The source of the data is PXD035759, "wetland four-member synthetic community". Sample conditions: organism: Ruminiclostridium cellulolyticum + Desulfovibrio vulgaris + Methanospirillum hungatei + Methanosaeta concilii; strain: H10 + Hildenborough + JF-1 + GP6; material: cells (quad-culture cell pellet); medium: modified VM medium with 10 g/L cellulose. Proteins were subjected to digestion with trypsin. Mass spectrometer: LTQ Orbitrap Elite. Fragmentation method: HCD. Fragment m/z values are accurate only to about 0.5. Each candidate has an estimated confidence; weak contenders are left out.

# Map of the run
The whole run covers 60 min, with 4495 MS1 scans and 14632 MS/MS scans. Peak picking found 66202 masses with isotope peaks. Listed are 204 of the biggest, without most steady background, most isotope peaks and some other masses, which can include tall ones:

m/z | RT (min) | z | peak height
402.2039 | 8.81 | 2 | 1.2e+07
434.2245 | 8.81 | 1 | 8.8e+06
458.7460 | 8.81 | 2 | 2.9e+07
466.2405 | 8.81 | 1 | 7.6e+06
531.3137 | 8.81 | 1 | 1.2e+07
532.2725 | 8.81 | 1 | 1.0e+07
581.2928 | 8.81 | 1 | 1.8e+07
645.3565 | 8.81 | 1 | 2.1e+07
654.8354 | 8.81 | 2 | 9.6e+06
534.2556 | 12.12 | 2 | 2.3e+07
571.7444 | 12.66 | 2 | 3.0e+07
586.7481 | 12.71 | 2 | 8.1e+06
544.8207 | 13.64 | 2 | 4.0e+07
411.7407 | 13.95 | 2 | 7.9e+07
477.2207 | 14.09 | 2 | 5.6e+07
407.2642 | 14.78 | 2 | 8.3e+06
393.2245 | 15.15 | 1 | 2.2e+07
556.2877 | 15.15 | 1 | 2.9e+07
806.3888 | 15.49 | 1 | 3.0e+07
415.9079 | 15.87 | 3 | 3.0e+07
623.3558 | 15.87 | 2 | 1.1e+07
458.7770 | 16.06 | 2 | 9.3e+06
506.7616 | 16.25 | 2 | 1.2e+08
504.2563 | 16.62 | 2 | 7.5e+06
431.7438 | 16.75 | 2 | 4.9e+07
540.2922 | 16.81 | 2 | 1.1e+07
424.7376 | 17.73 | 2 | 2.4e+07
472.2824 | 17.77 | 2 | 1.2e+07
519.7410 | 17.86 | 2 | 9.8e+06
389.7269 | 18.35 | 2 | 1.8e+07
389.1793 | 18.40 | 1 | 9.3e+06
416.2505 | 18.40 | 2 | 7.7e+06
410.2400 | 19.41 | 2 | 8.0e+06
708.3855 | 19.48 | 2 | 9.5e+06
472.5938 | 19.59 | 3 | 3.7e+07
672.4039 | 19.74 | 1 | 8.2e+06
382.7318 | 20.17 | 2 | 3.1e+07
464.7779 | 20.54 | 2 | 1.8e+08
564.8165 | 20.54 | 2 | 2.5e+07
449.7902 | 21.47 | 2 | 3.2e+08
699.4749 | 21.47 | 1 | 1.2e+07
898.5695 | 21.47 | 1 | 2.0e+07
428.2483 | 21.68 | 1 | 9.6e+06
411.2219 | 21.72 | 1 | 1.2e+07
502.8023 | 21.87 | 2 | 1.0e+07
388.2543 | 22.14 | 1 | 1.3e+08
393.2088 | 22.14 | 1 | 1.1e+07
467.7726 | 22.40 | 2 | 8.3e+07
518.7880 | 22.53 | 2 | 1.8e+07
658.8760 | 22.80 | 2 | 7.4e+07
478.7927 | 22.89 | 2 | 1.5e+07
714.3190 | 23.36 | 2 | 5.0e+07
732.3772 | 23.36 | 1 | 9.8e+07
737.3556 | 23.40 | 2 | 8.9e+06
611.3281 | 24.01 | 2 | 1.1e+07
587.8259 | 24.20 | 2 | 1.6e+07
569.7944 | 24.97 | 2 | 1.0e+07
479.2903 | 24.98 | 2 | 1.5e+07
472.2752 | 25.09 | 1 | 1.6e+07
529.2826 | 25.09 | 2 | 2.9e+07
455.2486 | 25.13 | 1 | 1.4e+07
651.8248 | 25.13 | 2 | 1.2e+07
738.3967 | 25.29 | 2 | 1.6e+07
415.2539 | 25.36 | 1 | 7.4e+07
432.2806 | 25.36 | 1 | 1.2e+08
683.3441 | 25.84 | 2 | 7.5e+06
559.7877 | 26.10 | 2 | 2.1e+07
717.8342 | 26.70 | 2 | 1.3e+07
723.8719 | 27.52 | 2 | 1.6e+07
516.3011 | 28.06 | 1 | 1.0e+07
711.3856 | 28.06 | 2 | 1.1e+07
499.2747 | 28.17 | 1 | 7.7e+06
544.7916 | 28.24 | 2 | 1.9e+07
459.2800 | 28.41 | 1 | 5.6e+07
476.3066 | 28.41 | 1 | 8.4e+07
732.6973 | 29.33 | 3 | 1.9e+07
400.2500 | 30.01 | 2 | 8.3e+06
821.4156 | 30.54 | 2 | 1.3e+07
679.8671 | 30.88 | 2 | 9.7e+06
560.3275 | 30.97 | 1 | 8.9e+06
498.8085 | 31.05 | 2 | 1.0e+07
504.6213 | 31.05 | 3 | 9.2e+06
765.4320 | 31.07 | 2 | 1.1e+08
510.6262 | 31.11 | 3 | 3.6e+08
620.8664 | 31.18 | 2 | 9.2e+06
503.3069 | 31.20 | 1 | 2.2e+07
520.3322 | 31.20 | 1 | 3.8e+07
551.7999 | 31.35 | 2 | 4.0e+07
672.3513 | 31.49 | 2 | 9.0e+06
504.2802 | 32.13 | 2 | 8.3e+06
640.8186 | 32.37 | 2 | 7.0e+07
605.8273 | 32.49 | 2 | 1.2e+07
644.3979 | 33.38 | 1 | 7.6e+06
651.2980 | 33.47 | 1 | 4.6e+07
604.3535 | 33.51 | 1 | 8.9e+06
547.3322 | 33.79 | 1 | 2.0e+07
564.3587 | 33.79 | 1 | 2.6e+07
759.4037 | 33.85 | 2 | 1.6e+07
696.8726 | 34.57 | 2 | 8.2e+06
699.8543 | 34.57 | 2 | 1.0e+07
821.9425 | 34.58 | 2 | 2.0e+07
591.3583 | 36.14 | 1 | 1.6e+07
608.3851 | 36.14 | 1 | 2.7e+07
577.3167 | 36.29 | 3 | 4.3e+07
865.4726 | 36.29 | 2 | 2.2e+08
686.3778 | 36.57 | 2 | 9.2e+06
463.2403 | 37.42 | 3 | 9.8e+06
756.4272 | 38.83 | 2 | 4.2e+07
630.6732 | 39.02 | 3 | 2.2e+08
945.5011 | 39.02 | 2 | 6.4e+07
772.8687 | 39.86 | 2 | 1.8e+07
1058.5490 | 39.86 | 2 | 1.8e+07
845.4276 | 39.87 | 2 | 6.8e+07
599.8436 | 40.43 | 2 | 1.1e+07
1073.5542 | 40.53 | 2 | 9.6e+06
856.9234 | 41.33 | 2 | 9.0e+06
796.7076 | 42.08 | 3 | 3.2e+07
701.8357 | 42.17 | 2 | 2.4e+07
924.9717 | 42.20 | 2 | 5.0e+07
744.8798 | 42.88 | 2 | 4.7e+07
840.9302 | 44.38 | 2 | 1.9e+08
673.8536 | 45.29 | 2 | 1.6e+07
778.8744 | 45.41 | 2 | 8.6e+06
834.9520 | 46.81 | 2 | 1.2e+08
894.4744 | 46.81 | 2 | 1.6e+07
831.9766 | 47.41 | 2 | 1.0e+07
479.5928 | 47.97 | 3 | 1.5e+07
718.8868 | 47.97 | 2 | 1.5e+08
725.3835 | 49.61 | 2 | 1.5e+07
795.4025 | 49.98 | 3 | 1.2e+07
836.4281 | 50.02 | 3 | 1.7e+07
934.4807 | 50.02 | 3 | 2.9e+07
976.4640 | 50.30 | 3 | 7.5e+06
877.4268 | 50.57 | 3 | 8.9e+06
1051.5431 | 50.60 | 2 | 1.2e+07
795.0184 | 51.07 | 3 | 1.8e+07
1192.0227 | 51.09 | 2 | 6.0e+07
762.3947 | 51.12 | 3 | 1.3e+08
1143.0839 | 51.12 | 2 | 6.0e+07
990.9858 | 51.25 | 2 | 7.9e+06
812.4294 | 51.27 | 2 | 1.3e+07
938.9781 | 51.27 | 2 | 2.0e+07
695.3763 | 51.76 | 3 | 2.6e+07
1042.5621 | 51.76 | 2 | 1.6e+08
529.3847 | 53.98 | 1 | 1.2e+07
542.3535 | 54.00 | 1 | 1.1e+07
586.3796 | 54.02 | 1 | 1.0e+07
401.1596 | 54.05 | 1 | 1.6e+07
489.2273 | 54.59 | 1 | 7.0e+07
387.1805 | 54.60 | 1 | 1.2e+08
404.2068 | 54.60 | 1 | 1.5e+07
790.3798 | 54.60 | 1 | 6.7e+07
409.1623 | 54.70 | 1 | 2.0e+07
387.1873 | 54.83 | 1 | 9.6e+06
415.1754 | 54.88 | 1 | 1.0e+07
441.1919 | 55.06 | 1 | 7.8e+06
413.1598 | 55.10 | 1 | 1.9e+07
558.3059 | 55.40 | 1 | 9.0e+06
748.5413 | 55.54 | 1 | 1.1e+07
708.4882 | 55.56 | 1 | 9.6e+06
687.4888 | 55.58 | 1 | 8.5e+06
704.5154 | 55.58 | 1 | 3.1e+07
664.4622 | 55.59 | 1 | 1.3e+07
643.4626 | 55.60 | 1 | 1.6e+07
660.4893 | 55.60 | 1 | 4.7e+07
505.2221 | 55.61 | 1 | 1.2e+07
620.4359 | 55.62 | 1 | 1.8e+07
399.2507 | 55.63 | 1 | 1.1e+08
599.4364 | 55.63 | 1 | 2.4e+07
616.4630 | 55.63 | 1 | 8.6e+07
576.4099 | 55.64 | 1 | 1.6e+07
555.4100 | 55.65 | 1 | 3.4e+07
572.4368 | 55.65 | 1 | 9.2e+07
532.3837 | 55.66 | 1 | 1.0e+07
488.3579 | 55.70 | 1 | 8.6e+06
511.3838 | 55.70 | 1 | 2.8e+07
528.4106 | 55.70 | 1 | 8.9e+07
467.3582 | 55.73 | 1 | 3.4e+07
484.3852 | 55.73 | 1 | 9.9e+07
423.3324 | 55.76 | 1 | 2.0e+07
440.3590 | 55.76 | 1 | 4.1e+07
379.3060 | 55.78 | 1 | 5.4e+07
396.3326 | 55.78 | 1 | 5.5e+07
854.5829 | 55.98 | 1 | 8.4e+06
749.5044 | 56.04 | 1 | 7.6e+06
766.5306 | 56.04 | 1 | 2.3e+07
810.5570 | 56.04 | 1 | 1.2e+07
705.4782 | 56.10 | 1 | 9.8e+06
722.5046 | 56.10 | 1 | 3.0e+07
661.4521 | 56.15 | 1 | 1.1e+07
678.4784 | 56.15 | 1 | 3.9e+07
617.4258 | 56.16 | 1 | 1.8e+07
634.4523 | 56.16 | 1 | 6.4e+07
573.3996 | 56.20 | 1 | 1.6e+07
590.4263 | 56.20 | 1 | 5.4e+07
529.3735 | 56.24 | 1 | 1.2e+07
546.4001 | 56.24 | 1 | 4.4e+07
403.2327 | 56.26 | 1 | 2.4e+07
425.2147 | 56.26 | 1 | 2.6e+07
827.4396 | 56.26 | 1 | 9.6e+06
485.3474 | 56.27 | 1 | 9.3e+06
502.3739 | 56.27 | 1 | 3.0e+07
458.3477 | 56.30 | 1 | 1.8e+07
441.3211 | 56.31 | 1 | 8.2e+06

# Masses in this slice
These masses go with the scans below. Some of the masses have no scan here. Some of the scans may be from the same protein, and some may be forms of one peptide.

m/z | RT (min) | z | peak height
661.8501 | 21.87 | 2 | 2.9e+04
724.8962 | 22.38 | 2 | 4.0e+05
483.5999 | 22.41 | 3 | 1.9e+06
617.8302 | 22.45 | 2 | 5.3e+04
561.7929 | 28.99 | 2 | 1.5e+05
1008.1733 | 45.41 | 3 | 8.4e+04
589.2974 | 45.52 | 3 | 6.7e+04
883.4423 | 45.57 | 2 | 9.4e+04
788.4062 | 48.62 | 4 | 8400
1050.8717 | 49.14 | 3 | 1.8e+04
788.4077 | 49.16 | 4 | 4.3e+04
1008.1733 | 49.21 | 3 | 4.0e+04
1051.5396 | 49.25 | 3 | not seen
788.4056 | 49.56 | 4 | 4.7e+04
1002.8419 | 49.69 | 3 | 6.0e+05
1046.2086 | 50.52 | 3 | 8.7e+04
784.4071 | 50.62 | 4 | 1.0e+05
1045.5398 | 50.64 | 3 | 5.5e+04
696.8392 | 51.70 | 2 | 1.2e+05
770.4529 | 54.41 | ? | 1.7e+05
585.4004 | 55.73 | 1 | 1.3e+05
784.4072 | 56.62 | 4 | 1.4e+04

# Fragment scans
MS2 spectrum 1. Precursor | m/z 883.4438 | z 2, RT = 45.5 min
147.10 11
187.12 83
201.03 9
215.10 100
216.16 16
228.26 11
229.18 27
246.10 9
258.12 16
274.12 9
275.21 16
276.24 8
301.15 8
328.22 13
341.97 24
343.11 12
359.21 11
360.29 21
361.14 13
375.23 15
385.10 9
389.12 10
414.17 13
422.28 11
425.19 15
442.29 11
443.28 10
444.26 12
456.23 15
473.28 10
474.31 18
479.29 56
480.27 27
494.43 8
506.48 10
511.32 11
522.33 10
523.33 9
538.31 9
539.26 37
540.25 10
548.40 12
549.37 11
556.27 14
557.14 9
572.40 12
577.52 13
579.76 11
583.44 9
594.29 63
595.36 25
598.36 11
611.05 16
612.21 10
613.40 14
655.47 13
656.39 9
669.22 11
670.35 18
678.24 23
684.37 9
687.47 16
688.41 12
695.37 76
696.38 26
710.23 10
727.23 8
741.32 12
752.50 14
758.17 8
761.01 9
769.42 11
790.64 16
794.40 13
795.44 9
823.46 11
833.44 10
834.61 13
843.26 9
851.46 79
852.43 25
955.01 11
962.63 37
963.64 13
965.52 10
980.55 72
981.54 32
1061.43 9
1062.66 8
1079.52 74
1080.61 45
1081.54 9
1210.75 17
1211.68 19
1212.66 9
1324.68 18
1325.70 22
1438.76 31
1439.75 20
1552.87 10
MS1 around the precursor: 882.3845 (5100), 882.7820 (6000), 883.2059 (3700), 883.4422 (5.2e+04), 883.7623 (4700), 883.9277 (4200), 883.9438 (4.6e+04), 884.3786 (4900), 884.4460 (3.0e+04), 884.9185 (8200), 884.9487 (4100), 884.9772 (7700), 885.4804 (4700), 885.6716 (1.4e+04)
Explained peaks:
y(1): 147.10
y(2): 275.21
y(3): 422.28
y(4): 479.29
y(5): 594.29
y(6): 695.37
y(7): 794.40
y(8): 851.46
y(9): 980.55
y(10): 1079.52
y(12): 1324.68
y(13): 1438.76
b(2): 215.10
b(3): 328.22
b(4): 442.29
b(5): 556.27
b(6): 687.47
b(4)-NH3: 425.19
b(5)-H2O: 538.31
b(5)-NH3: 539.26
b(6)-NH3: 670.35
b(7)-NH3: 769.42
a(2): 187.12
b(5)-NH3 isotope: 540.25
y(5) isotope: 595.36
y(6) isotope: 696.38
y(7) isotope: 795.44
y(8) isotope: 852.43
y(9) isotope: 981.54
y(10) isotope: 1080.61
y(13) isotope: 1439.75
Assignment: TLINNMVEGVTN[Deamidated]GFQK - 90% or TLINNMVEGVTNGFQ[Deamidated]K - 5%
Same sequence; the site is what is uncertain.

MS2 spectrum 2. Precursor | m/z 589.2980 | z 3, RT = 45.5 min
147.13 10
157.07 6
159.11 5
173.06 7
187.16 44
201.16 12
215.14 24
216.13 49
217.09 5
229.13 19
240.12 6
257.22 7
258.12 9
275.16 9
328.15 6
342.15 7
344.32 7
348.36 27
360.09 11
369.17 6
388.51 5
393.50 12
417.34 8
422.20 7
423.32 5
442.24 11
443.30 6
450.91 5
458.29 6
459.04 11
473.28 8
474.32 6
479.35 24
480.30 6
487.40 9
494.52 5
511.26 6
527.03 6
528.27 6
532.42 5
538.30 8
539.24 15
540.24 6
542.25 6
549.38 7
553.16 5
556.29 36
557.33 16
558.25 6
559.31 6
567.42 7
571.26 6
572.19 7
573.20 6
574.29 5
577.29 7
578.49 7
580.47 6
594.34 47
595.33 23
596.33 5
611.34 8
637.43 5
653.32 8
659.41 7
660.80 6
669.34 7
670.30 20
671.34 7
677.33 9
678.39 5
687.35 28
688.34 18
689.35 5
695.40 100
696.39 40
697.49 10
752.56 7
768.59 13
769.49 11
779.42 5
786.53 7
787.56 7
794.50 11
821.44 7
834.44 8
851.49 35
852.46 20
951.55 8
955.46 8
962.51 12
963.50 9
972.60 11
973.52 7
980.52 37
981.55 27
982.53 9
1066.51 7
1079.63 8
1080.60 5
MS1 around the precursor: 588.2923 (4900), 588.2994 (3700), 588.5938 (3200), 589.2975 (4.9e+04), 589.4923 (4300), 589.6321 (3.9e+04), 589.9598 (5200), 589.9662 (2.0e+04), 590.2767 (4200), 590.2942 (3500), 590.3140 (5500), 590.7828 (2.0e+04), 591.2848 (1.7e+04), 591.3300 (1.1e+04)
Same neutral mass as scan 1, at another charge and at about the same time. Recurring here: that scan's y(3), y(4), y(5), y(6), y(7), y(8), y(9) and y(10).
Explained peaks:
y(1): 147.13
y(2): 275.16
y(3): 422.20
y(4): 479.35
y(5): 594.34
y(6): 695.40
y(6)++: 348.36
y(7): 794.50
y(8): 851.49
y(9): 980.52
y(10): 1079.63
b(2): 215.14
b(4): 442.24
b(5): 556.29
b(6): 687.35
b(7): 786.53
b(8)++: 458.29
b(9): 972.60
y(2)-H2O: 257.22
y(2)-NH3: 258.12
y(5)-NH3: 577.29
y(6)-H2O: 677.33
y(8)-H2O++: 417.34
y(9)-H2O: 962.51
b(5)-H2O: 538.30
b(5)-NH3: 539.24
b(6)-H2O: 669.34
b(6)-NH3: 670.30
b(9)-NH3: 955.46
a(2): 187.16
y(4) isotope: 480.30
b(5) isotope: 557.33
y(5) isotope: 595.33
b(6)-NH3 isotope: 671.34
y(6) isotope: 696.39
y(8) isotope: 852.46
y(9)-H2O isotope: 963.50
b(9) isotope: 973.52
y(9) isotope: 981.55
y(10) isotope: 1080.60
Assignment: TLINNMVEGVTN[Deamidated]GFQK - 98%

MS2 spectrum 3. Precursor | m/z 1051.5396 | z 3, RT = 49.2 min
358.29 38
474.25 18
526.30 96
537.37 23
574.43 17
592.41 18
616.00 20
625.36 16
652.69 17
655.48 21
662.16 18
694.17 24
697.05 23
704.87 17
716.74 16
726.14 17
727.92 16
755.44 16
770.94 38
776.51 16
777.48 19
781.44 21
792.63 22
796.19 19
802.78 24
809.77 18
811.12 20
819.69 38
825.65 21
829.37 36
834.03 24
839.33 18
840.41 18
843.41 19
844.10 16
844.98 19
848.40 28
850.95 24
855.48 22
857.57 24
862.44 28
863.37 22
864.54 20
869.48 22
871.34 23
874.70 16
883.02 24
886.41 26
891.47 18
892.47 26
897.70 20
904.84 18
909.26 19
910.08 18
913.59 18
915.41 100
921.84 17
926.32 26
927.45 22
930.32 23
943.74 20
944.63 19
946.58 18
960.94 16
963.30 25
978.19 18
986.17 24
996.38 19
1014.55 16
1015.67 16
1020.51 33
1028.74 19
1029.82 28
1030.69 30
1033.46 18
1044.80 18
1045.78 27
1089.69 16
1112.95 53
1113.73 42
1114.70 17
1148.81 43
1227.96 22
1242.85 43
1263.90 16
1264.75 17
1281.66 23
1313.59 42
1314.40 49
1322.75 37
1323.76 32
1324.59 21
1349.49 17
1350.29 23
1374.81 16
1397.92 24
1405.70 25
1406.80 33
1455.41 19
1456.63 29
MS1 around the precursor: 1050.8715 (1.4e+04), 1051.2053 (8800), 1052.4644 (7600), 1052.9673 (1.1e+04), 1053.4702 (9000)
Explained peaks:
y(3): 358.29
y(5): 526.30
y(6): 625.36
y(8): 855.48
y(13): 1322.75
y(26)++: 1405.70
y(27)++: 1455.41
b(16)++: 915.41
b(20)++: 1112.95
b(21)++: 1148.81
b(23)++: 1263.90
b(24)++: 1313.59
y(16)++ or b(15)++: 857.57
y(13) isotope: 1323.76
Assignment: KLVLTLGYSHPVEM[Oxidation]EDPEGIATEVPAPNK via the M+2 peak - 98%

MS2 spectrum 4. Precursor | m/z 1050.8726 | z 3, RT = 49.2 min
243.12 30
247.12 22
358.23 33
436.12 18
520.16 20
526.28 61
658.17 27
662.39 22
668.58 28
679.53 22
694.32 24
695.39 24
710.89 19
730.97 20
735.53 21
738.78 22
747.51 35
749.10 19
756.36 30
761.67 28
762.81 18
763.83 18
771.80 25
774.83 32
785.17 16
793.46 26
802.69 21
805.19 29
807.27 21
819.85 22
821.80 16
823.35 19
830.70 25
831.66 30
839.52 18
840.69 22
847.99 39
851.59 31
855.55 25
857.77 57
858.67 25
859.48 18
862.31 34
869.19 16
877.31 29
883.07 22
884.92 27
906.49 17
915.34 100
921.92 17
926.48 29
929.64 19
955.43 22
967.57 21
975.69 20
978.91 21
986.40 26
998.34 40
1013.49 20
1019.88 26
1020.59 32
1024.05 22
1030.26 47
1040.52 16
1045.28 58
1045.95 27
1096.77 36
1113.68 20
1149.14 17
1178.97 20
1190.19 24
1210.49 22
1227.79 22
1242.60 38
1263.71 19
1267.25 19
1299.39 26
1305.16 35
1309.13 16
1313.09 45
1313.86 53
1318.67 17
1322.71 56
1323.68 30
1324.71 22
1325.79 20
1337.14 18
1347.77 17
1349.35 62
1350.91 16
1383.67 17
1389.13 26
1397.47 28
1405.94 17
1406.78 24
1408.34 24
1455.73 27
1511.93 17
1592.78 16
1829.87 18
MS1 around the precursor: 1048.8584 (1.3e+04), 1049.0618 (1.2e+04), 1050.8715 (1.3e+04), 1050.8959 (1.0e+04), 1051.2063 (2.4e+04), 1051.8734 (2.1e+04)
Explained peaks:
y(3): 358.23
y(5): 526.28
y(8): 855.55
y(9): 926.48
y(11): 1096.77
y(13): 1322.71
y(17)++: 921.92
y(25)++: 1349.35
y(26)++: 1405.94
y(28)++: 1511.93
b(6): 668.58
b(9): 975.69
b(16)++: 915.34
b(23)++: 1263.71
b(24)++: 1313.09
y(2)-H2O: 243.12
b(22)-H2O++: 1190.19
b(15)++ or y(16)++: 857.77
y(13) isotope: 1323.68
Assignment: KLVLTLGYSHPVEM[Oxidation]EDPEGIATEVPAPNK - 98%

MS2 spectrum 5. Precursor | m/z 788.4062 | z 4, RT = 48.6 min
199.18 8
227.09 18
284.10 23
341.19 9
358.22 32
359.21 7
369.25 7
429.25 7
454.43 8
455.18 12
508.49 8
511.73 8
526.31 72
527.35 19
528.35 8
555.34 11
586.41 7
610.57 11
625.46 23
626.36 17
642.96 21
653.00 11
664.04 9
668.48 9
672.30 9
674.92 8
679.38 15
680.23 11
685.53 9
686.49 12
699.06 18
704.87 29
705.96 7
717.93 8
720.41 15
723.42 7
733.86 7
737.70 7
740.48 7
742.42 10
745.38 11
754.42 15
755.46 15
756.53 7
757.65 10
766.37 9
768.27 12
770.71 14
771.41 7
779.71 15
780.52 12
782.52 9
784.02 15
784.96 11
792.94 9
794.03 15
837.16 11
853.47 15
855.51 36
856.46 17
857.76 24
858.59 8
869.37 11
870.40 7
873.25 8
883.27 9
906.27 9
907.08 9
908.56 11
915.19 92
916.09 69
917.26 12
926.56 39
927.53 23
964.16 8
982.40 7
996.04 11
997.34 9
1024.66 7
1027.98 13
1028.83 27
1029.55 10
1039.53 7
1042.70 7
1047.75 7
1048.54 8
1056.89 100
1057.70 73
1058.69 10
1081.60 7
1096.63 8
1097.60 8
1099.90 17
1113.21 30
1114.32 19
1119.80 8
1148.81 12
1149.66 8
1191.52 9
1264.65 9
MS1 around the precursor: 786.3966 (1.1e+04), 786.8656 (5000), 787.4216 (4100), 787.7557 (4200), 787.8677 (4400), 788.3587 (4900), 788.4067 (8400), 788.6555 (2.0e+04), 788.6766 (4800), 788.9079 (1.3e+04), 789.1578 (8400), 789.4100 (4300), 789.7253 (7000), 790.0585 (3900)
Same neutral mass as scan 4, in a different charge state. The peaks in common include scan 4's b(6), b(16)++, y(3), y(5), y(8), y(9) and y(11).
Explained peaks:
y(3): 358.22
y(4): 429.25
y(5): 526.31
y(6): 625.46
y(7): 754.42
y(8): 855.51
y(9): 926.56
y(10): 1039.53
y(11): 1096.63
b(4): 454.43
b(5): 555.34
b(6): 668.48
b(14)++: 792.94
b(16)++: 915.19
b(18)++: 1027.98
b(19)++: 1056.89
b(20)++: 1113.21
b(21)++: 1148.81
y(9)-H2O: 908.56
b(3) or y(3)-NH3: 341.19
b(15)++ or y(16)++: 857.76
y(3) isotope: 359.21
y(5) isotope: 527.35
y(8) isotope: 856.46
y(9) isotope: 927.53
Assignment: KLVLTLGYSHPVEM[Oxidation]EDPEGIATEVPAPNK - 98%

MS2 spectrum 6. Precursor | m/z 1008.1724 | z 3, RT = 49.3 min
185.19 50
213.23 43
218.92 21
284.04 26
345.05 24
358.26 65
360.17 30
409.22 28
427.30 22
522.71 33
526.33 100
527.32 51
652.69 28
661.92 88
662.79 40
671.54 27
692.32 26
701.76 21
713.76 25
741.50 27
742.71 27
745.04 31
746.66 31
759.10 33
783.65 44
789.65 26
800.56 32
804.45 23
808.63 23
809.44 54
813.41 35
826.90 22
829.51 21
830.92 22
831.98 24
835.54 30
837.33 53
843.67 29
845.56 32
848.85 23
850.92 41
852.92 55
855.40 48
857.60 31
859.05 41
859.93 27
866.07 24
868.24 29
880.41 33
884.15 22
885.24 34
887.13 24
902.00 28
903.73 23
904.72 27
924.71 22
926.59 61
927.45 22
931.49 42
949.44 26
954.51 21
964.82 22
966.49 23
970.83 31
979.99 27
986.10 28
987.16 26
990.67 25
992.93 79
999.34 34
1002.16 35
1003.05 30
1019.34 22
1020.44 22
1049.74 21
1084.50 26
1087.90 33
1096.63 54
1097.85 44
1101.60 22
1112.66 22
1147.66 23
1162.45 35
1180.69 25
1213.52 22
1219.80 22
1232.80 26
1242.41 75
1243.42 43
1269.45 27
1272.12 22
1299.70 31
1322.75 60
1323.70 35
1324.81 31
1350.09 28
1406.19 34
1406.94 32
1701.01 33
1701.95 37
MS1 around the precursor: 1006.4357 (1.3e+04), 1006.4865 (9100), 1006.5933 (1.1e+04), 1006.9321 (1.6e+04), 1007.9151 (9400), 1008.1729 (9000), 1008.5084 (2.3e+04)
Relative to scan 5, this peptide measures about 128.10 Da lighter. Recurring here: that scan's y(3), y(5), y(8), y(9) and y(11). Shifted by that mass, divided by the ion's charge: that scan's b(5) to 427.30 (b(4) here), b(16)++ to 850.92 (b(15)++ here), b(19)++ to 992.93 (b(18)++ here), b(21)++ to 1084.50 (b(20)++ here).
Explained peaks:
y(3): 358.26
y(5): 526.33
y(8): 855.40
y(9): 926.59
y(11): 1096.63
y(13): 1322.75
y(13)++: 661.92
y(16)++: 857.60
y(19)++: 1020.44
y(22)++: 1213.52
y(22)+++: 809.44
y(23)++: 1242.41
b(2): 213.23
b(4): 427.30
b(11): 1180.69
b(15): 1701.01
b(15)++: 850.92
b(18)++: 992.93
b(20)++: 1084.50
b(8)-H2O: 829.51
b(9)-H2O: 966.49
a(2): 185.19
precursor-H2O+++: 1002.16
y(9) isotope: 927.45
y(13) isotope: 1323.70
b(15) isotope: 1701.95
Assignment: LVLTLGYSHPVEM[Oxidation]EDPEGIATEVPAPNK - 99%

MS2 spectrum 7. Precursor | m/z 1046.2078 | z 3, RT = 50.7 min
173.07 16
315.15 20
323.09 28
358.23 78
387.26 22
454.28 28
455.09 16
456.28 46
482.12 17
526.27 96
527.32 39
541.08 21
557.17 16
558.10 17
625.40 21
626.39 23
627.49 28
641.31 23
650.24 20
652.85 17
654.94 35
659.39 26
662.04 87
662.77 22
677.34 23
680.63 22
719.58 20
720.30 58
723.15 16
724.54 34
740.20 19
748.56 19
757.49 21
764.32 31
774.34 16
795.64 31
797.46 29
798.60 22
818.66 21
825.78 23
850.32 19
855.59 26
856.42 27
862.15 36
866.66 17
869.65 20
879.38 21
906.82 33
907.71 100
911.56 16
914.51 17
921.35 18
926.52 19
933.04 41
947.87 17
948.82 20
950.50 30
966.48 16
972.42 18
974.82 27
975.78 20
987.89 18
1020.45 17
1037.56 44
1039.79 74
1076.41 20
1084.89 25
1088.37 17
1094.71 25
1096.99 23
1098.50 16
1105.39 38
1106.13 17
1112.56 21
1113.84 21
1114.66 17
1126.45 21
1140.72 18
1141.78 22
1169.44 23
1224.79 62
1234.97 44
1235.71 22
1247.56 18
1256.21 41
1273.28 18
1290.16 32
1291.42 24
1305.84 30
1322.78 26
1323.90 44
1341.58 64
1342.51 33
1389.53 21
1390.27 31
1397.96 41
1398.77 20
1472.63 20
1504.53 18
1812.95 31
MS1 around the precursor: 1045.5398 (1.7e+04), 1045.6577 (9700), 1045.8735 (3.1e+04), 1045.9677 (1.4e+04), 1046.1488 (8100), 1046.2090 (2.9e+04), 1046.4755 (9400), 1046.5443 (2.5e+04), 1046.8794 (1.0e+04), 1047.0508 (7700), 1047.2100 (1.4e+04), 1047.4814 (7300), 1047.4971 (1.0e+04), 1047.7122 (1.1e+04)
Explained peaks:
y(3): 358.23
y(5): 526.27
y(6): 625.40
y(8): 855.59
y(9): 926.52
y(13): 1322.78
y(13)++: 662.04
y(25)++: 1341.58
y(26)++: 1397.96
b(4): 454.28
b(10): 1112.56
b(10)++: 557.17
b(12)++: 654.94
b(16): 1812.95
b(16)++: 906.82
b(18)++: 1020.45
b(18)+++: 680.63
b(20)++: 1105.39
b(21)++: 1140.72
b(10)-H2O: 1094.71
y(14)++ or b(13)++: 719.58
y(5) isotope: 527.32
Assignment: KLVLTLGYSHPVEMEDPEGIATEVPAPNK via the M+2 peak - 99%

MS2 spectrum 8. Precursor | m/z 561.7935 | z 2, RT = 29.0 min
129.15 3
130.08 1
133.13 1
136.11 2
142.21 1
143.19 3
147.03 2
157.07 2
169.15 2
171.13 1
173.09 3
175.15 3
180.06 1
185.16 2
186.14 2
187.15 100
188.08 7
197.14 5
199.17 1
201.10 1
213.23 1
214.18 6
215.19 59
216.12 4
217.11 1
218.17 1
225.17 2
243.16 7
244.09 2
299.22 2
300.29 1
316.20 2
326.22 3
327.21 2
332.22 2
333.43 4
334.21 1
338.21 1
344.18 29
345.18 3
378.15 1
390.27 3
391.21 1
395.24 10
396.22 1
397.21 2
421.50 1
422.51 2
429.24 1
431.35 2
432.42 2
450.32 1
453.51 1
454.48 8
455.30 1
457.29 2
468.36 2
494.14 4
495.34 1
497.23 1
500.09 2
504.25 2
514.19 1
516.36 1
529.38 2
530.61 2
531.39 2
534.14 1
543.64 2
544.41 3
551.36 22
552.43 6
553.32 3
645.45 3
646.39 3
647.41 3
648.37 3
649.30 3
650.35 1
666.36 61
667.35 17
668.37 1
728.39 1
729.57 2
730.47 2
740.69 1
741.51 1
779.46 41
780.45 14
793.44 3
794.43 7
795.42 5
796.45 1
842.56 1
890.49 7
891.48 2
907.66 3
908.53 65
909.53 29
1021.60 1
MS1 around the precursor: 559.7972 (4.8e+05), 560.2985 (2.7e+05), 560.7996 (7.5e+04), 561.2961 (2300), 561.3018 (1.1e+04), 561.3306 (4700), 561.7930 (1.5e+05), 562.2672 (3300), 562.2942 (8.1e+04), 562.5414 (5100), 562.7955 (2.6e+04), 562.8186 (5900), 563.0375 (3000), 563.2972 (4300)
Explained peaks:
y(1): 175.15
y(3): 395.24
y(5): 551.36
y(6): 666.36
y(7): 779.46
y(7)++: 390.27
y(8): 908.53
b(2): 215.19
b(3): 344.18
y(6)-H2O: 648.37
y(8)-H2O: 890.49
b(2)-H2O: 197.14
b(3)-H2O: 326.22
a(2): 187.15
a(5): 544.41
Y immonium: 136.11
y(3) isotope: 396.22
y(5) isotope: 552.43
y(6) isotope: 667.35
y(7) isotope: 780.45
y(8) isotope: 909.53
Assignment: TLEIN[Deamidated]GVGYR - 98%

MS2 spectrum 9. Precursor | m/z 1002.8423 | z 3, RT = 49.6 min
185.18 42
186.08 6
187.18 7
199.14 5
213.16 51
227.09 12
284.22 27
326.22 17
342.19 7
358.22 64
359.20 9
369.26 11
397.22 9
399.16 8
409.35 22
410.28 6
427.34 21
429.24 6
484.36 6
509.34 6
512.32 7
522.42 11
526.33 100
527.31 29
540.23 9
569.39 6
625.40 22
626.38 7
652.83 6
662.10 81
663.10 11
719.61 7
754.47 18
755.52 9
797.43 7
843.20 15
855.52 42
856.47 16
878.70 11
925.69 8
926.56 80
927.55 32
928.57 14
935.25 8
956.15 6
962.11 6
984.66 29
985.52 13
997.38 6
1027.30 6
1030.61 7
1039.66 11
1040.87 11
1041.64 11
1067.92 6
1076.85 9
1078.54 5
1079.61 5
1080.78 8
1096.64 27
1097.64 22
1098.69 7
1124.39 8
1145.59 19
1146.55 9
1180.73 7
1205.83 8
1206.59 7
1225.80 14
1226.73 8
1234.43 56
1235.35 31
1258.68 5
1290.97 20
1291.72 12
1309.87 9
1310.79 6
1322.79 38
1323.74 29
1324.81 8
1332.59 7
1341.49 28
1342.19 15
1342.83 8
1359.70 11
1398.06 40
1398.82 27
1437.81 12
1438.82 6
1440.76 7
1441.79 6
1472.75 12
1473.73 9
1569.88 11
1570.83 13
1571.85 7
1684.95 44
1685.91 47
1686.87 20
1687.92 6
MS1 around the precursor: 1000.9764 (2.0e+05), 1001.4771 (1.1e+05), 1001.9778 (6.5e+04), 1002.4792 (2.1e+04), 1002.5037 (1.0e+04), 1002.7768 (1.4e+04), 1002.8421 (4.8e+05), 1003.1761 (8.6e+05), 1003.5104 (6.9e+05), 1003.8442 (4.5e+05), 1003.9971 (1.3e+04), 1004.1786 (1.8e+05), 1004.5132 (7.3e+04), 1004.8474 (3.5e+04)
Against scan 6, the neutral mass is about 15.99 Da lighter. The peaks in common include scan 6's b(11), y(3), y(5), y(8), y(9), y(11), y(13) and y(13)++. Shifted by that mass, divided by the ion's charge: that scan's b(15) to 1684.95, b(15)++ to 843.20, b(20)++ to 1076.85, y(22)++ to 1205.83, y(23)++ to 1234.43.
Explained peaks:
y(3): 358.22
y(4): 429.24
y(5): 526.33
y(6): 625.40
y(7): 754.47
y(8): 855.52
y(9): 926.56
y(10): 1039.66
y(11): 1096.64
y(13): 1322.79
y(13)++: 662.10
y(14): 1437.81
y(14)++: 719.61
y(20)++: 1080.78
y(22)++: 1205.83
y(23)++: 1234.43
y(24)++: 1290.97
y(25)++: 1341.49
y(26)++: 1398.06
b(2): 213.16
b(3): 326.22
b(4): 427.34
b(11): 1180.73
b(12): 1309.87
b(13): 1440.76
b(14): 1569.88
b(15): 1684.95
b(15)++: 843.20
b(17)++: 956.15
b(19)++: 1040.87
b(20)++: 1076.85
y(5)-NH3: 509.34
y(11)-H2O: 1078.54
y(11)-NH3: 1079.61
b(4)-H2O: 409.35
b(5)-H2O: 522.42
b(12)-H2O: 1291.72
a(2): 185.18
b(9) or b(18)++: 984.66
y(12) or y(23)-NH3++: 1225.80
y(3) isotope: 359.20
b(4)-H2O isotope: 410.28
y(5) isotope: 527.31
y(6) isotope: 626.38
y(7) isotope: 755.52
y(8) isotope: 856.47
y(9) isotope: 927.55
y(11) isotope: 1097.64
b(12) isotope: 1310.79
y(13) isotope: 1323.74
y(14) isotope: 1438.82
b(13) isotope: 1441.79
b(14) isotope: 1570.83
b(15) isotope: 1685.91
Assignment: LVLTLGYSHPVEMEDPEGIATEVPAPNK - 99%

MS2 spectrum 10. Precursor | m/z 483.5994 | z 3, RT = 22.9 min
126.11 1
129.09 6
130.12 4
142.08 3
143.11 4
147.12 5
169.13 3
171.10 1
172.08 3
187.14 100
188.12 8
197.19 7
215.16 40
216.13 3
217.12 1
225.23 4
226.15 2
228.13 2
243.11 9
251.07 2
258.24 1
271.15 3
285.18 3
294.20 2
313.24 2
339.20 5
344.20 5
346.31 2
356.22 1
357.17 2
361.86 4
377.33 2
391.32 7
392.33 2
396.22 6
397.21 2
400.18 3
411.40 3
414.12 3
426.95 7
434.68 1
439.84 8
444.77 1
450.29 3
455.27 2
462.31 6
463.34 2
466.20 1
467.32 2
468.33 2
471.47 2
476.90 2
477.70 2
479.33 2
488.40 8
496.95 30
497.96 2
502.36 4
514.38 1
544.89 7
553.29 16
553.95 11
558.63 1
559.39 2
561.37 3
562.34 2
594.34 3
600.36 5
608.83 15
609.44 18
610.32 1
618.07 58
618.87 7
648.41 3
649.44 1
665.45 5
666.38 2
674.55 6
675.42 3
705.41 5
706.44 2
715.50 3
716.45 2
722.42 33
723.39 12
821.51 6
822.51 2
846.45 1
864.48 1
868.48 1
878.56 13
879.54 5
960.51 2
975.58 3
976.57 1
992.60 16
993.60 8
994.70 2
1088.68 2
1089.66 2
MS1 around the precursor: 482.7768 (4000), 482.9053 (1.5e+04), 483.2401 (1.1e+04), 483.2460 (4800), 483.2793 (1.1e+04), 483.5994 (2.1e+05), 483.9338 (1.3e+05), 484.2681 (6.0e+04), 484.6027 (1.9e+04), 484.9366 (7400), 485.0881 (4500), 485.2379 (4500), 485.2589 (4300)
Against scan 8, the neutral mass is about 326.20 Da heavier. Shared peaks include that scan's b(2) and b(3). Moved by the same mass: scan 8's y(6) to 992.60 (y(9) here).
Explained peaks:
y(1): 147.12
y(4): 502.36
y(5): 665.45
y(6): 722.42
y(6)++: 361.86
y(7): 821.51
y(7)++: 411.40
y(8): 878.56
y(8)++: 439.84
y(9): 992.60
y(9)++: 496.95
y(11)++: 618.07
y(12)++: 674.55
b(2): 215.16
b(3): 344.20
y(5)-NH3: 648.41
y(11)-H2O++: 608.83
b(2)-H2O: 197.19
a(2): 187.14
b(5)-H2O or y(10)++: 553.29
y(5) isotope: 666.38
y(6) isotope: 723.39
y(7) isotope: 822.51
y(8) isotope: 879.54
y(9) isotope: 993.60
Assignment: TLEINGVGYRAQK - 99%

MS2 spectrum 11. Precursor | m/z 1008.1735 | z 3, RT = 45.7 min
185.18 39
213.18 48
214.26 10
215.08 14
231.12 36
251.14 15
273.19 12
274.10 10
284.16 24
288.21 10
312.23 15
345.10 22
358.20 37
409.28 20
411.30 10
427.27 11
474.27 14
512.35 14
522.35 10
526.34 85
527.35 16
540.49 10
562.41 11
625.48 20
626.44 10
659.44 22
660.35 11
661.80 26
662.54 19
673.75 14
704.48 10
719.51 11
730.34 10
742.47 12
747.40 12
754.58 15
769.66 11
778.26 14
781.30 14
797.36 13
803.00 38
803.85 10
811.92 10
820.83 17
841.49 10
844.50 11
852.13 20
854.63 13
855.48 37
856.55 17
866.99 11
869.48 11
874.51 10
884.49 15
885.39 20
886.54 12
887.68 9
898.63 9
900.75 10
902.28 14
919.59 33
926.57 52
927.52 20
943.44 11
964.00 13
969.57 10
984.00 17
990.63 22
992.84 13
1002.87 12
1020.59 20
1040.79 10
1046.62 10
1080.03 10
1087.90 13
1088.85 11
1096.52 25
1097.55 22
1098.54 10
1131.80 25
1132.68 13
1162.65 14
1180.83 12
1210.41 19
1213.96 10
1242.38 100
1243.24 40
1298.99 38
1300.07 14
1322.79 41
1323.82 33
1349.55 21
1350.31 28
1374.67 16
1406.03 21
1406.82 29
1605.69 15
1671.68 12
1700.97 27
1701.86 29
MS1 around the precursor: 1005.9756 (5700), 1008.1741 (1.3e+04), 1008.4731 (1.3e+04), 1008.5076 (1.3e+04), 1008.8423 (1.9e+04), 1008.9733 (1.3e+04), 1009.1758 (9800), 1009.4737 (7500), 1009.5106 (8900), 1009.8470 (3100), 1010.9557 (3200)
Same precursor as scan 6, but 4 min earlier. Shared peaks include scan 6's b(18)++, y(3), y(5), y(8), y(9), y(11), y(13) and y(23)++.
Explained peaks:
y(3): 358.20
y(5): 526.34
y(6): 625.48
y(7): 754.58
y(8): 855.48
y(9): 926.57
y(11): 1096.52
y(13): 1322.79
y(14)++: 719.51
y(23)++: 1242.38
y(24)++: 1298.99
y(26)++: 1406.03
b(2): 213.18
b(4): 427.27
b(5): 540.49
b(11): 1180.83
b(15): 1700.97
b(17)++: 964.00
b(18)++: 992.84
y(4)-H2O: 411.30
b(4)-H2O: 409.28
b(7)-H2O: 742.47
b(11)-H2O: 1162.65
a(2): 185.18
y(5) isotope: 527.35
y(6) isotope: 626.44
y(8) isotope: 856.55
y(9) isotope: 927.52
y(11) isotope: 1097.55
y(13) isotope: 1323.82
b(15) isotope: 1701.86
Assignment: LVLTLGYSHPVEM[Oxidation]EDPEGIATEVPAPNK - 99%

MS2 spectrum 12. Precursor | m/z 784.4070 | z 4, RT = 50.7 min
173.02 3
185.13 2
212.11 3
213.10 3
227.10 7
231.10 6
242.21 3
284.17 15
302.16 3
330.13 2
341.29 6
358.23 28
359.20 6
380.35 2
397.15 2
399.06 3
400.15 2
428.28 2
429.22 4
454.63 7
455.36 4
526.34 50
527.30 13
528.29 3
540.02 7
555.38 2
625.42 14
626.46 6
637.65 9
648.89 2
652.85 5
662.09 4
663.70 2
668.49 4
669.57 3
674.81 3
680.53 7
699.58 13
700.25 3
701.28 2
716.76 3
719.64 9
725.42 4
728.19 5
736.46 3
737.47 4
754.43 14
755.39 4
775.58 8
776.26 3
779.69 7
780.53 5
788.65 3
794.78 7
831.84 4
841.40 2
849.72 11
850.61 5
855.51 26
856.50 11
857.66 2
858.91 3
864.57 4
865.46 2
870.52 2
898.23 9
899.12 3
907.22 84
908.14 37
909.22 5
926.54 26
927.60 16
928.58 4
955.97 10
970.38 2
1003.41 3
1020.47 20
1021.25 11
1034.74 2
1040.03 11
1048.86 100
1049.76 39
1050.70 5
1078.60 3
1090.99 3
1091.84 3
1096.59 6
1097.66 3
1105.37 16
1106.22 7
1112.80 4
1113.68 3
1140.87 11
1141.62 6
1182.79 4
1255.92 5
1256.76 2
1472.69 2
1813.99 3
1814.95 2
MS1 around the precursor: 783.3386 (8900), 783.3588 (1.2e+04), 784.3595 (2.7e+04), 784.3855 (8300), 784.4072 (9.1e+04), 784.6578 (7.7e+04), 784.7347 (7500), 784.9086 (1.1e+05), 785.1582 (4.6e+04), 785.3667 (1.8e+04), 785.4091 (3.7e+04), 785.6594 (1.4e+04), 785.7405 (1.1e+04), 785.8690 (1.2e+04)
Relative to scan 5, the neutral mass is about 16.00 Da lighter. The peaks in common include that scan's y(3), y(4), y(5), y(6), y(7), y(8), y(9) and y(11). Shifted by that mass, divided by the ion's charge: scan 5's b(16)++ to 907.22, b(18)++ to 1020.47, b(19)++ to 1048.86, b(20)++ to 1105.37, b(21)++ to 1140.87.
Explained peaks:
y(3): 358.23
y(4): 429.22
y(5): 526.34
y(6): 625.42
y(7): 754.43
y(8): 855.51
y(8)++: 428.28
y(9): 926.54
y(11): 1096.59
b(2): 242.21
b(3): 341.29
b(5): 555.38
b(6): 668.49
b(10): 1112.80
b(16)++: 907.22
b(17)++: 955.97
b(17)+++: 637.65
b(18)++: 1020.47
b(19)++: 1048.86
b(19)+++: 699.58
b(20)++: 1105.37
b(21)++: 1140.87
y(7)-H2O: 736.46
y(7)-NH3: 737.47
y(11)-H2O: 1078.60
b(16)-H2O++: 898.23
y(14)++ or b(13)++: 719.64
b(15)++ or y(16)++: 849.72
y(3) isotope: 359.20
y(5) isotope: 527.30
y(6) isotope: 626.46
y(7) isotope: 755.39
y(8) isotope: 856.50
y(9) isotope: 927.60
y(11) isotope: 1097.66
b(10) isotope: 1113.68
Assignment: KLVLTLGYSHPVEMEDPEGIATEVPAPNK - 99%

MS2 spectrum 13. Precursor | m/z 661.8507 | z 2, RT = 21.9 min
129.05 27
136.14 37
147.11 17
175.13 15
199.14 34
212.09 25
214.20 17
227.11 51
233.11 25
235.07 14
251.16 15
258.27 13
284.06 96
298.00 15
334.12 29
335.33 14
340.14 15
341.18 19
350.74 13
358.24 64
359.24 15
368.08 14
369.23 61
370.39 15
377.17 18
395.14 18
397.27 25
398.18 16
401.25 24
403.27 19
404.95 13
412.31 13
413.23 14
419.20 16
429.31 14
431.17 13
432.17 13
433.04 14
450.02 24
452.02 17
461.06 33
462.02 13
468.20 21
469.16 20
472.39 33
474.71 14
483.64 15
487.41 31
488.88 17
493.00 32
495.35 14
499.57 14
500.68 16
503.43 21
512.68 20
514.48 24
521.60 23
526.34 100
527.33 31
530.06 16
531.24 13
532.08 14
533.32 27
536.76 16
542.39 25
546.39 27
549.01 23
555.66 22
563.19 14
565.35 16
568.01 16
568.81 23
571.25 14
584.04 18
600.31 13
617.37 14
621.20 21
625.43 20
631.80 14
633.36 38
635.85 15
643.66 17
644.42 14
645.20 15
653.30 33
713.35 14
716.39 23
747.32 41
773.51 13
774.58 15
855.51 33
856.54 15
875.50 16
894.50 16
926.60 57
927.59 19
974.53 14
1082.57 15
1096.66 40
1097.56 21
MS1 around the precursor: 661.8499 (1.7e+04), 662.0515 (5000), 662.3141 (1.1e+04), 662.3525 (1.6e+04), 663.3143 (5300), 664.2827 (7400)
Relative to scan 9, the neutral mass is about 1683.82 Da lighter. The peaks in common include that scan's y(3), y(4), y(5), y(6), y(8), y(9) and y(11).
Explained peaks:
y(1): 147.11
y(3): 358.24
y(4): 429.31
y(5): 526.34
y(6): 625.43
y(8): 855.51
y(9): 926.60
y(11): 1096.66
y(11)++: 549.01
b(2): 227.11
b(3): 284.06
b(4): 397.27
b(5): 468.20
b(9): 894.50
y(3)-NH3: 341.18
a(2): 199.14
precursor-H2O++: 653.30
y(3) isotope: 359.24
y(5) isotope: 527.33
y(8) isotope: 856.54
y(9) isotope: 927.59
y(11) isotope: 1097.56
Assignment: PEGIATEVPAPNK - 99%

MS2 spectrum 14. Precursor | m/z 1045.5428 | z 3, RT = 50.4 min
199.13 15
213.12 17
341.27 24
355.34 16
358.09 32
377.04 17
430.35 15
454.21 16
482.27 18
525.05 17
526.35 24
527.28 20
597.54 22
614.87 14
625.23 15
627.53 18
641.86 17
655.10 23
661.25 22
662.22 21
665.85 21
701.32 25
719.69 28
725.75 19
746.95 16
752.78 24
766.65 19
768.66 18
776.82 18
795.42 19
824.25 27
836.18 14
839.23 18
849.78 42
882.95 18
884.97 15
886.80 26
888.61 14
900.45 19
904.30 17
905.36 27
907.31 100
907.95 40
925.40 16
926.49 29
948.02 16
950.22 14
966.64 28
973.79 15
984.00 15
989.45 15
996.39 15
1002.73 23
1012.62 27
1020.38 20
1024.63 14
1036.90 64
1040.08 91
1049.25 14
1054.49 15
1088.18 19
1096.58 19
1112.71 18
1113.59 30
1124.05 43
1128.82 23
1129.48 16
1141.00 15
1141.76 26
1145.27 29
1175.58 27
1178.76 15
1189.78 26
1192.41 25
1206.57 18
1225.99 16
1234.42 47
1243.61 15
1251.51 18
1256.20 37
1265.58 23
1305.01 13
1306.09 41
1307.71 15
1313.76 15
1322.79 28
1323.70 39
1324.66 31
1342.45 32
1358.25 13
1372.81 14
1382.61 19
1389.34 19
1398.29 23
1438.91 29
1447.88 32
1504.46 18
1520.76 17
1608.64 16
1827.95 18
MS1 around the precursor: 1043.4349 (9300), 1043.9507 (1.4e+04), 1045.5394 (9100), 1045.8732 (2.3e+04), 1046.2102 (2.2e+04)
Same neutral mass as scan 12, at another charge and at about the same time. Recurring here: scan 12's b(16)++, b(18)++, b(21)++, y(3), y(5), y(6), y(9) and y(11).
Explained peaks:
y(3): 358.09
y(5): 526.35
y(6): 625.23
y(9): 926.49
y(11): 1096.58
y(13): 1322.79
y(21)++: 1124.05
y(23)++: 1234.42
b(3): 341.27
b(4): 454.21
b(8): 888.61
b(10): 1112.71
b(12)++: 655.10
b(16)++: 907.31
b(18)++: 1020.38
b(21)++: 1141.00
y(14)++ or b(13)++: 719.69
b(15)++ or y(16)++: 849.78
Assignment: KLVLTLGYSHPVEMEDPEGIATEVPAPNK - 98%

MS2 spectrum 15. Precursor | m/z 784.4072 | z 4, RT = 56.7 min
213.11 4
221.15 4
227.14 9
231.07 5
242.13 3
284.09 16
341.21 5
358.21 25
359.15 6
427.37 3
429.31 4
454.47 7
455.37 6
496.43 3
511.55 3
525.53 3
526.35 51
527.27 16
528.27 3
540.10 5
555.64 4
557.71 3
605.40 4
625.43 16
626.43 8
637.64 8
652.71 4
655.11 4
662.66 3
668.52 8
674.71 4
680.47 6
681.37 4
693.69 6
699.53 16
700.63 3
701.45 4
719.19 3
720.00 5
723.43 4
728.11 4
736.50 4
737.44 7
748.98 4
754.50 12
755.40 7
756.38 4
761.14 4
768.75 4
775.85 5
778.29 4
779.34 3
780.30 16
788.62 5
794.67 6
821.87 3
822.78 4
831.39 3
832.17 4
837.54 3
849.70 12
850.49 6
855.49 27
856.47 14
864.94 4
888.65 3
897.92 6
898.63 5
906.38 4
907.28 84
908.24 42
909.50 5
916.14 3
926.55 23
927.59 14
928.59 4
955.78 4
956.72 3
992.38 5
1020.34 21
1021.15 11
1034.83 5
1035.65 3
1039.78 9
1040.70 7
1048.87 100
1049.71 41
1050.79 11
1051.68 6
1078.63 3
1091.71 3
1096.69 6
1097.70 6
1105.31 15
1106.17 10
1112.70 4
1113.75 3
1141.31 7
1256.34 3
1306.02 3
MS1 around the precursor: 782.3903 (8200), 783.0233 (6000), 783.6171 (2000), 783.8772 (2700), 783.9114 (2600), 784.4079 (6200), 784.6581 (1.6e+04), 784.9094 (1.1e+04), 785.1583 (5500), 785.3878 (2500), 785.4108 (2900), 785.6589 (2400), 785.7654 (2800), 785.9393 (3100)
Same precursor as scan 12, but 6 min later. Shared peaks include scan 12's y(3), y(4), y(5), y(6), y(7), y(8), y(9) and y(11).
Explained peaks:
y(3): 358.21
y(4): 429.31
y(5): 526.35
y(6): 625.43
y(7): 754.50
y(8): 855.49
y(9): 926.55
y(11): 1096.69
b(4): 454.47
b(6): 668.52
b(8): 888.65
b(10): 1112.70
b(16)++: 907.28
b(17)+++: 637.64
b(18)++: 1020.34
b(19)++: 1048.87
b(19)+++: 699.53
b(20)++: 1105.31
y(9)-NH3: 909.50
y(11)-H2O: 1078.63
b(15)++ or y(16)++: 849.70
b(19)-H2O++ or y(10): 1039.78
precursor-H2O++++: 780.30
y(3) isotope: 359.15
y(5) isotope: 527.27
y(6) isotope: 626.43
y(7) isotope: 755.40
y(8) isotope: 856.47
y(9) isotope: 927.59
b(10) isotope: 1113.75
Assignment: KLVLTLGYSHPVEMEDPEGIATEVPAPNK - 99%

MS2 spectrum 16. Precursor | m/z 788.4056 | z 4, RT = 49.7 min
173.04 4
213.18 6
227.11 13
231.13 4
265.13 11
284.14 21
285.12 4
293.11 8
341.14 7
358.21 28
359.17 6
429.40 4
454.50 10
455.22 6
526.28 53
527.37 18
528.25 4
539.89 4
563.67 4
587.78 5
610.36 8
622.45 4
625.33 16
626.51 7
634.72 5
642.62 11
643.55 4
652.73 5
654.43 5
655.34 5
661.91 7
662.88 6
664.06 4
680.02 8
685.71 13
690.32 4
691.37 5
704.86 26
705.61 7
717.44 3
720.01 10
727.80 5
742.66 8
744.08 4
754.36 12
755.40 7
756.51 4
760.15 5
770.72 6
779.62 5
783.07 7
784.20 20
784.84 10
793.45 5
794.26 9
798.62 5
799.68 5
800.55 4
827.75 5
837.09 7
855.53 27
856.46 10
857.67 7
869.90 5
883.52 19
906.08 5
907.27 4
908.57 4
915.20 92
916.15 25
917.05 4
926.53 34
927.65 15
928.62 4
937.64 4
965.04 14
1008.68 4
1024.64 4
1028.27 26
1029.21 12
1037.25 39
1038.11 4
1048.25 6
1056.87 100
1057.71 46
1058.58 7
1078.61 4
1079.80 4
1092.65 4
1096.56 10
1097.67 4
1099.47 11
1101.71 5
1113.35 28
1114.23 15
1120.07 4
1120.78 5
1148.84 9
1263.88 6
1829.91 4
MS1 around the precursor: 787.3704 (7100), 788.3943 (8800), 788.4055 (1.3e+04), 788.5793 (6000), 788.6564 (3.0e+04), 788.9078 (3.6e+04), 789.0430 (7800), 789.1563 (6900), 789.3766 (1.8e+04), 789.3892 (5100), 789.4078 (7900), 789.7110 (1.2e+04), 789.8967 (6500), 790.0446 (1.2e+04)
The same precursor as scan 5. Shared peaks include that scan's b(21)++, y(3), y(5), y(6), y(7), y(8), y(9) and y(11).
Explained peaks:
y(3): 358.21
y(5): 526.28
y(6): 625.33
y(7): 754.36
y(8): 855.53
y(9): 926.53
y(11): 1096.56
y(13)++: 661.91
b(16)++: 915.20
b(17)+++: 642.62
b(18)++: 1028.27
b(18)+++: 685.71
b(19)++: 1056.87
b(19)+++: 704.86
b(20)++: 1113.35
b(21)++: 1148.84
y(9)-H2O: 908.57
y(11)-H2O: 1078.61
y(3) isotope: 359.17
y(5) isotope: 527.37
y(6) isotope: 626.51
y(7) isotope: 755.40
y(8) isotope: 856.46
y(9) isotope: 927.65
y(11) isotope: 1097.67
Assignment: KLVLTLGYSHPVEM[Oxidation]EDPEGIATEVPAPNK - 95%

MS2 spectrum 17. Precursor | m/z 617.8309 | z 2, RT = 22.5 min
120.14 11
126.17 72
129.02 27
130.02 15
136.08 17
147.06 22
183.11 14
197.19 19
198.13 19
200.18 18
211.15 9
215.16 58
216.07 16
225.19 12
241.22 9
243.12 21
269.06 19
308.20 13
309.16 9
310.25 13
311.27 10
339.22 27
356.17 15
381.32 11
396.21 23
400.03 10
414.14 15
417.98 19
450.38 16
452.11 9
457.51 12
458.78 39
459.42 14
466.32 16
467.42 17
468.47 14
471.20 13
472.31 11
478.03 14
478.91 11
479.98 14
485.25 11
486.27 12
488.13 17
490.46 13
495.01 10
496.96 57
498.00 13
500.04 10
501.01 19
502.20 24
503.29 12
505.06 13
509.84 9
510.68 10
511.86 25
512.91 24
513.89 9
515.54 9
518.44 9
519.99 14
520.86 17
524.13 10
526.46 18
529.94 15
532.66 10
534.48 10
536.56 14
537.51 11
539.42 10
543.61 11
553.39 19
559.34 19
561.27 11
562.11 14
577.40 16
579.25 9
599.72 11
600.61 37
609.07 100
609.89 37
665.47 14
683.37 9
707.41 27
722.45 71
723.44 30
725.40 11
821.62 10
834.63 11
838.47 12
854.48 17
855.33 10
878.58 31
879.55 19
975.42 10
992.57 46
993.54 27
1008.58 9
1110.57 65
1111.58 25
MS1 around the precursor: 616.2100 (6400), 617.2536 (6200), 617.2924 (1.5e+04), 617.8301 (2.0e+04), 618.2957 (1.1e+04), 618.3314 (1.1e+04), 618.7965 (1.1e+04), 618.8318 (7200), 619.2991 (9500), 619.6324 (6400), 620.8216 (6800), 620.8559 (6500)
Relative to scan 10, the neutral mass is about 214.13 Da lighter. The peaks in common include that scan's y(1), y(4), y(5), y(6), y(7), y(8), y(9) and y(9)++.
Explained peaks:
y(1): 147.06
y(4): 502.20
y(5): 665.47
y(6): 722.45
y(7): 821.62
y(8): 878.58
y(9): 992.57
y(9)++: 496.96
b(2): 243.12
b(4): 414.14
b(2)-H2O: 225.19
b(3)-H2O: 339.22
b(4)-H2O: 396.21
a(2): 215.16
precursor-H2O++: 609.07
Y immonium: 136.08
y(6) isotope: 723.44
y(8) isotope: 879.55
y(9) isotope: 993.54
Assignment: EINGVGYRAQK - 99%

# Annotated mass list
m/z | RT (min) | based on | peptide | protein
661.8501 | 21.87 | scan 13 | PEGIATEVPAPNK | rplF
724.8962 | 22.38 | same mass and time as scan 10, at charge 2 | TLEINGVGYRAQK | rplF
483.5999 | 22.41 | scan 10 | TLEINGVGYRAQK | rplF
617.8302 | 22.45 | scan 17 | EINGVGYRAQK | rplF
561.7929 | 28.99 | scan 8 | TLEIN[Deamidated]GVGYR | rplF
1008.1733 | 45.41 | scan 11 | LVLTLGYSHPVEM[Oxidation]EDPEGIATEVPAPNK | rplF
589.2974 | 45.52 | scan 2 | TLINNMVEGVTN[Deamidated]GFQK | rplF
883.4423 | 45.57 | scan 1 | TLINNMVEGVTN[Deamidated]GFQK (site uncertain) | rplF
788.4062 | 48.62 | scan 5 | KLVLTLGYSHPVEM[Oxidation]EDPEGIATEVPAPNK | rplF
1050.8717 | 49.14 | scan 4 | KLVLTLGYSHPVEM[Oxidation]EDPEGIATEVPAPNK | rplF
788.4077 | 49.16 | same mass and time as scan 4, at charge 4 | KLVLTLGYSHPVEM[Oxidation]EDPEGIATEVPAPNK | rplF
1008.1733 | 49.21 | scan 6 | LVLTLGYSHPVEM[Oxidation]EDPEGIATEVPAPNK | rplF
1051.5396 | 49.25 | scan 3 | KLVLTLGYSHPVEM[Oxidation]EDPEGIATEVPAPNK via the M+2 peak | rplF
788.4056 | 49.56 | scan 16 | KLVLTLGYSHPVEM[Oxidation]EDPEGIATEVPAPNK | rplF
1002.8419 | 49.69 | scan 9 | LVLTLGYSHPVEMEDPEGIATEVPAPNK | rplF
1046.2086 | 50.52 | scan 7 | KLVLTLGYSHPVEMEDPEGIATEVPAPNK via the M+2 peak | rplF
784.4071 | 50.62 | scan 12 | KLVLTLGYSHPVEMEDPEGIATEVPAPNK | rplF
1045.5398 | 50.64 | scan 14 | KLVLTLGYSHPVEMEDPEGIATEVPAPNK | rplF
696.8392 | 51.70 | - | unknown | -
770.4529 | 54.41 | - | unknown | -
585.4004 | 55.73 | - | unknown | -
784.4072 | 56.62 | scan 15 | KLVLTLGYSHPVEMEDPEGIATEVPAPNK | rplF

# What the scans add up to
- Scans 1, 2, 3, 4, 5, 6, 7, 8, 9, 10, 11, 12, 13, 14, 15, 16 and 17: 7 peptides of Large ribosomal subunit protein uL6 (rplF, B8I7Z4). These scans cover residues 71-99 and 103-131 of its 183 residues.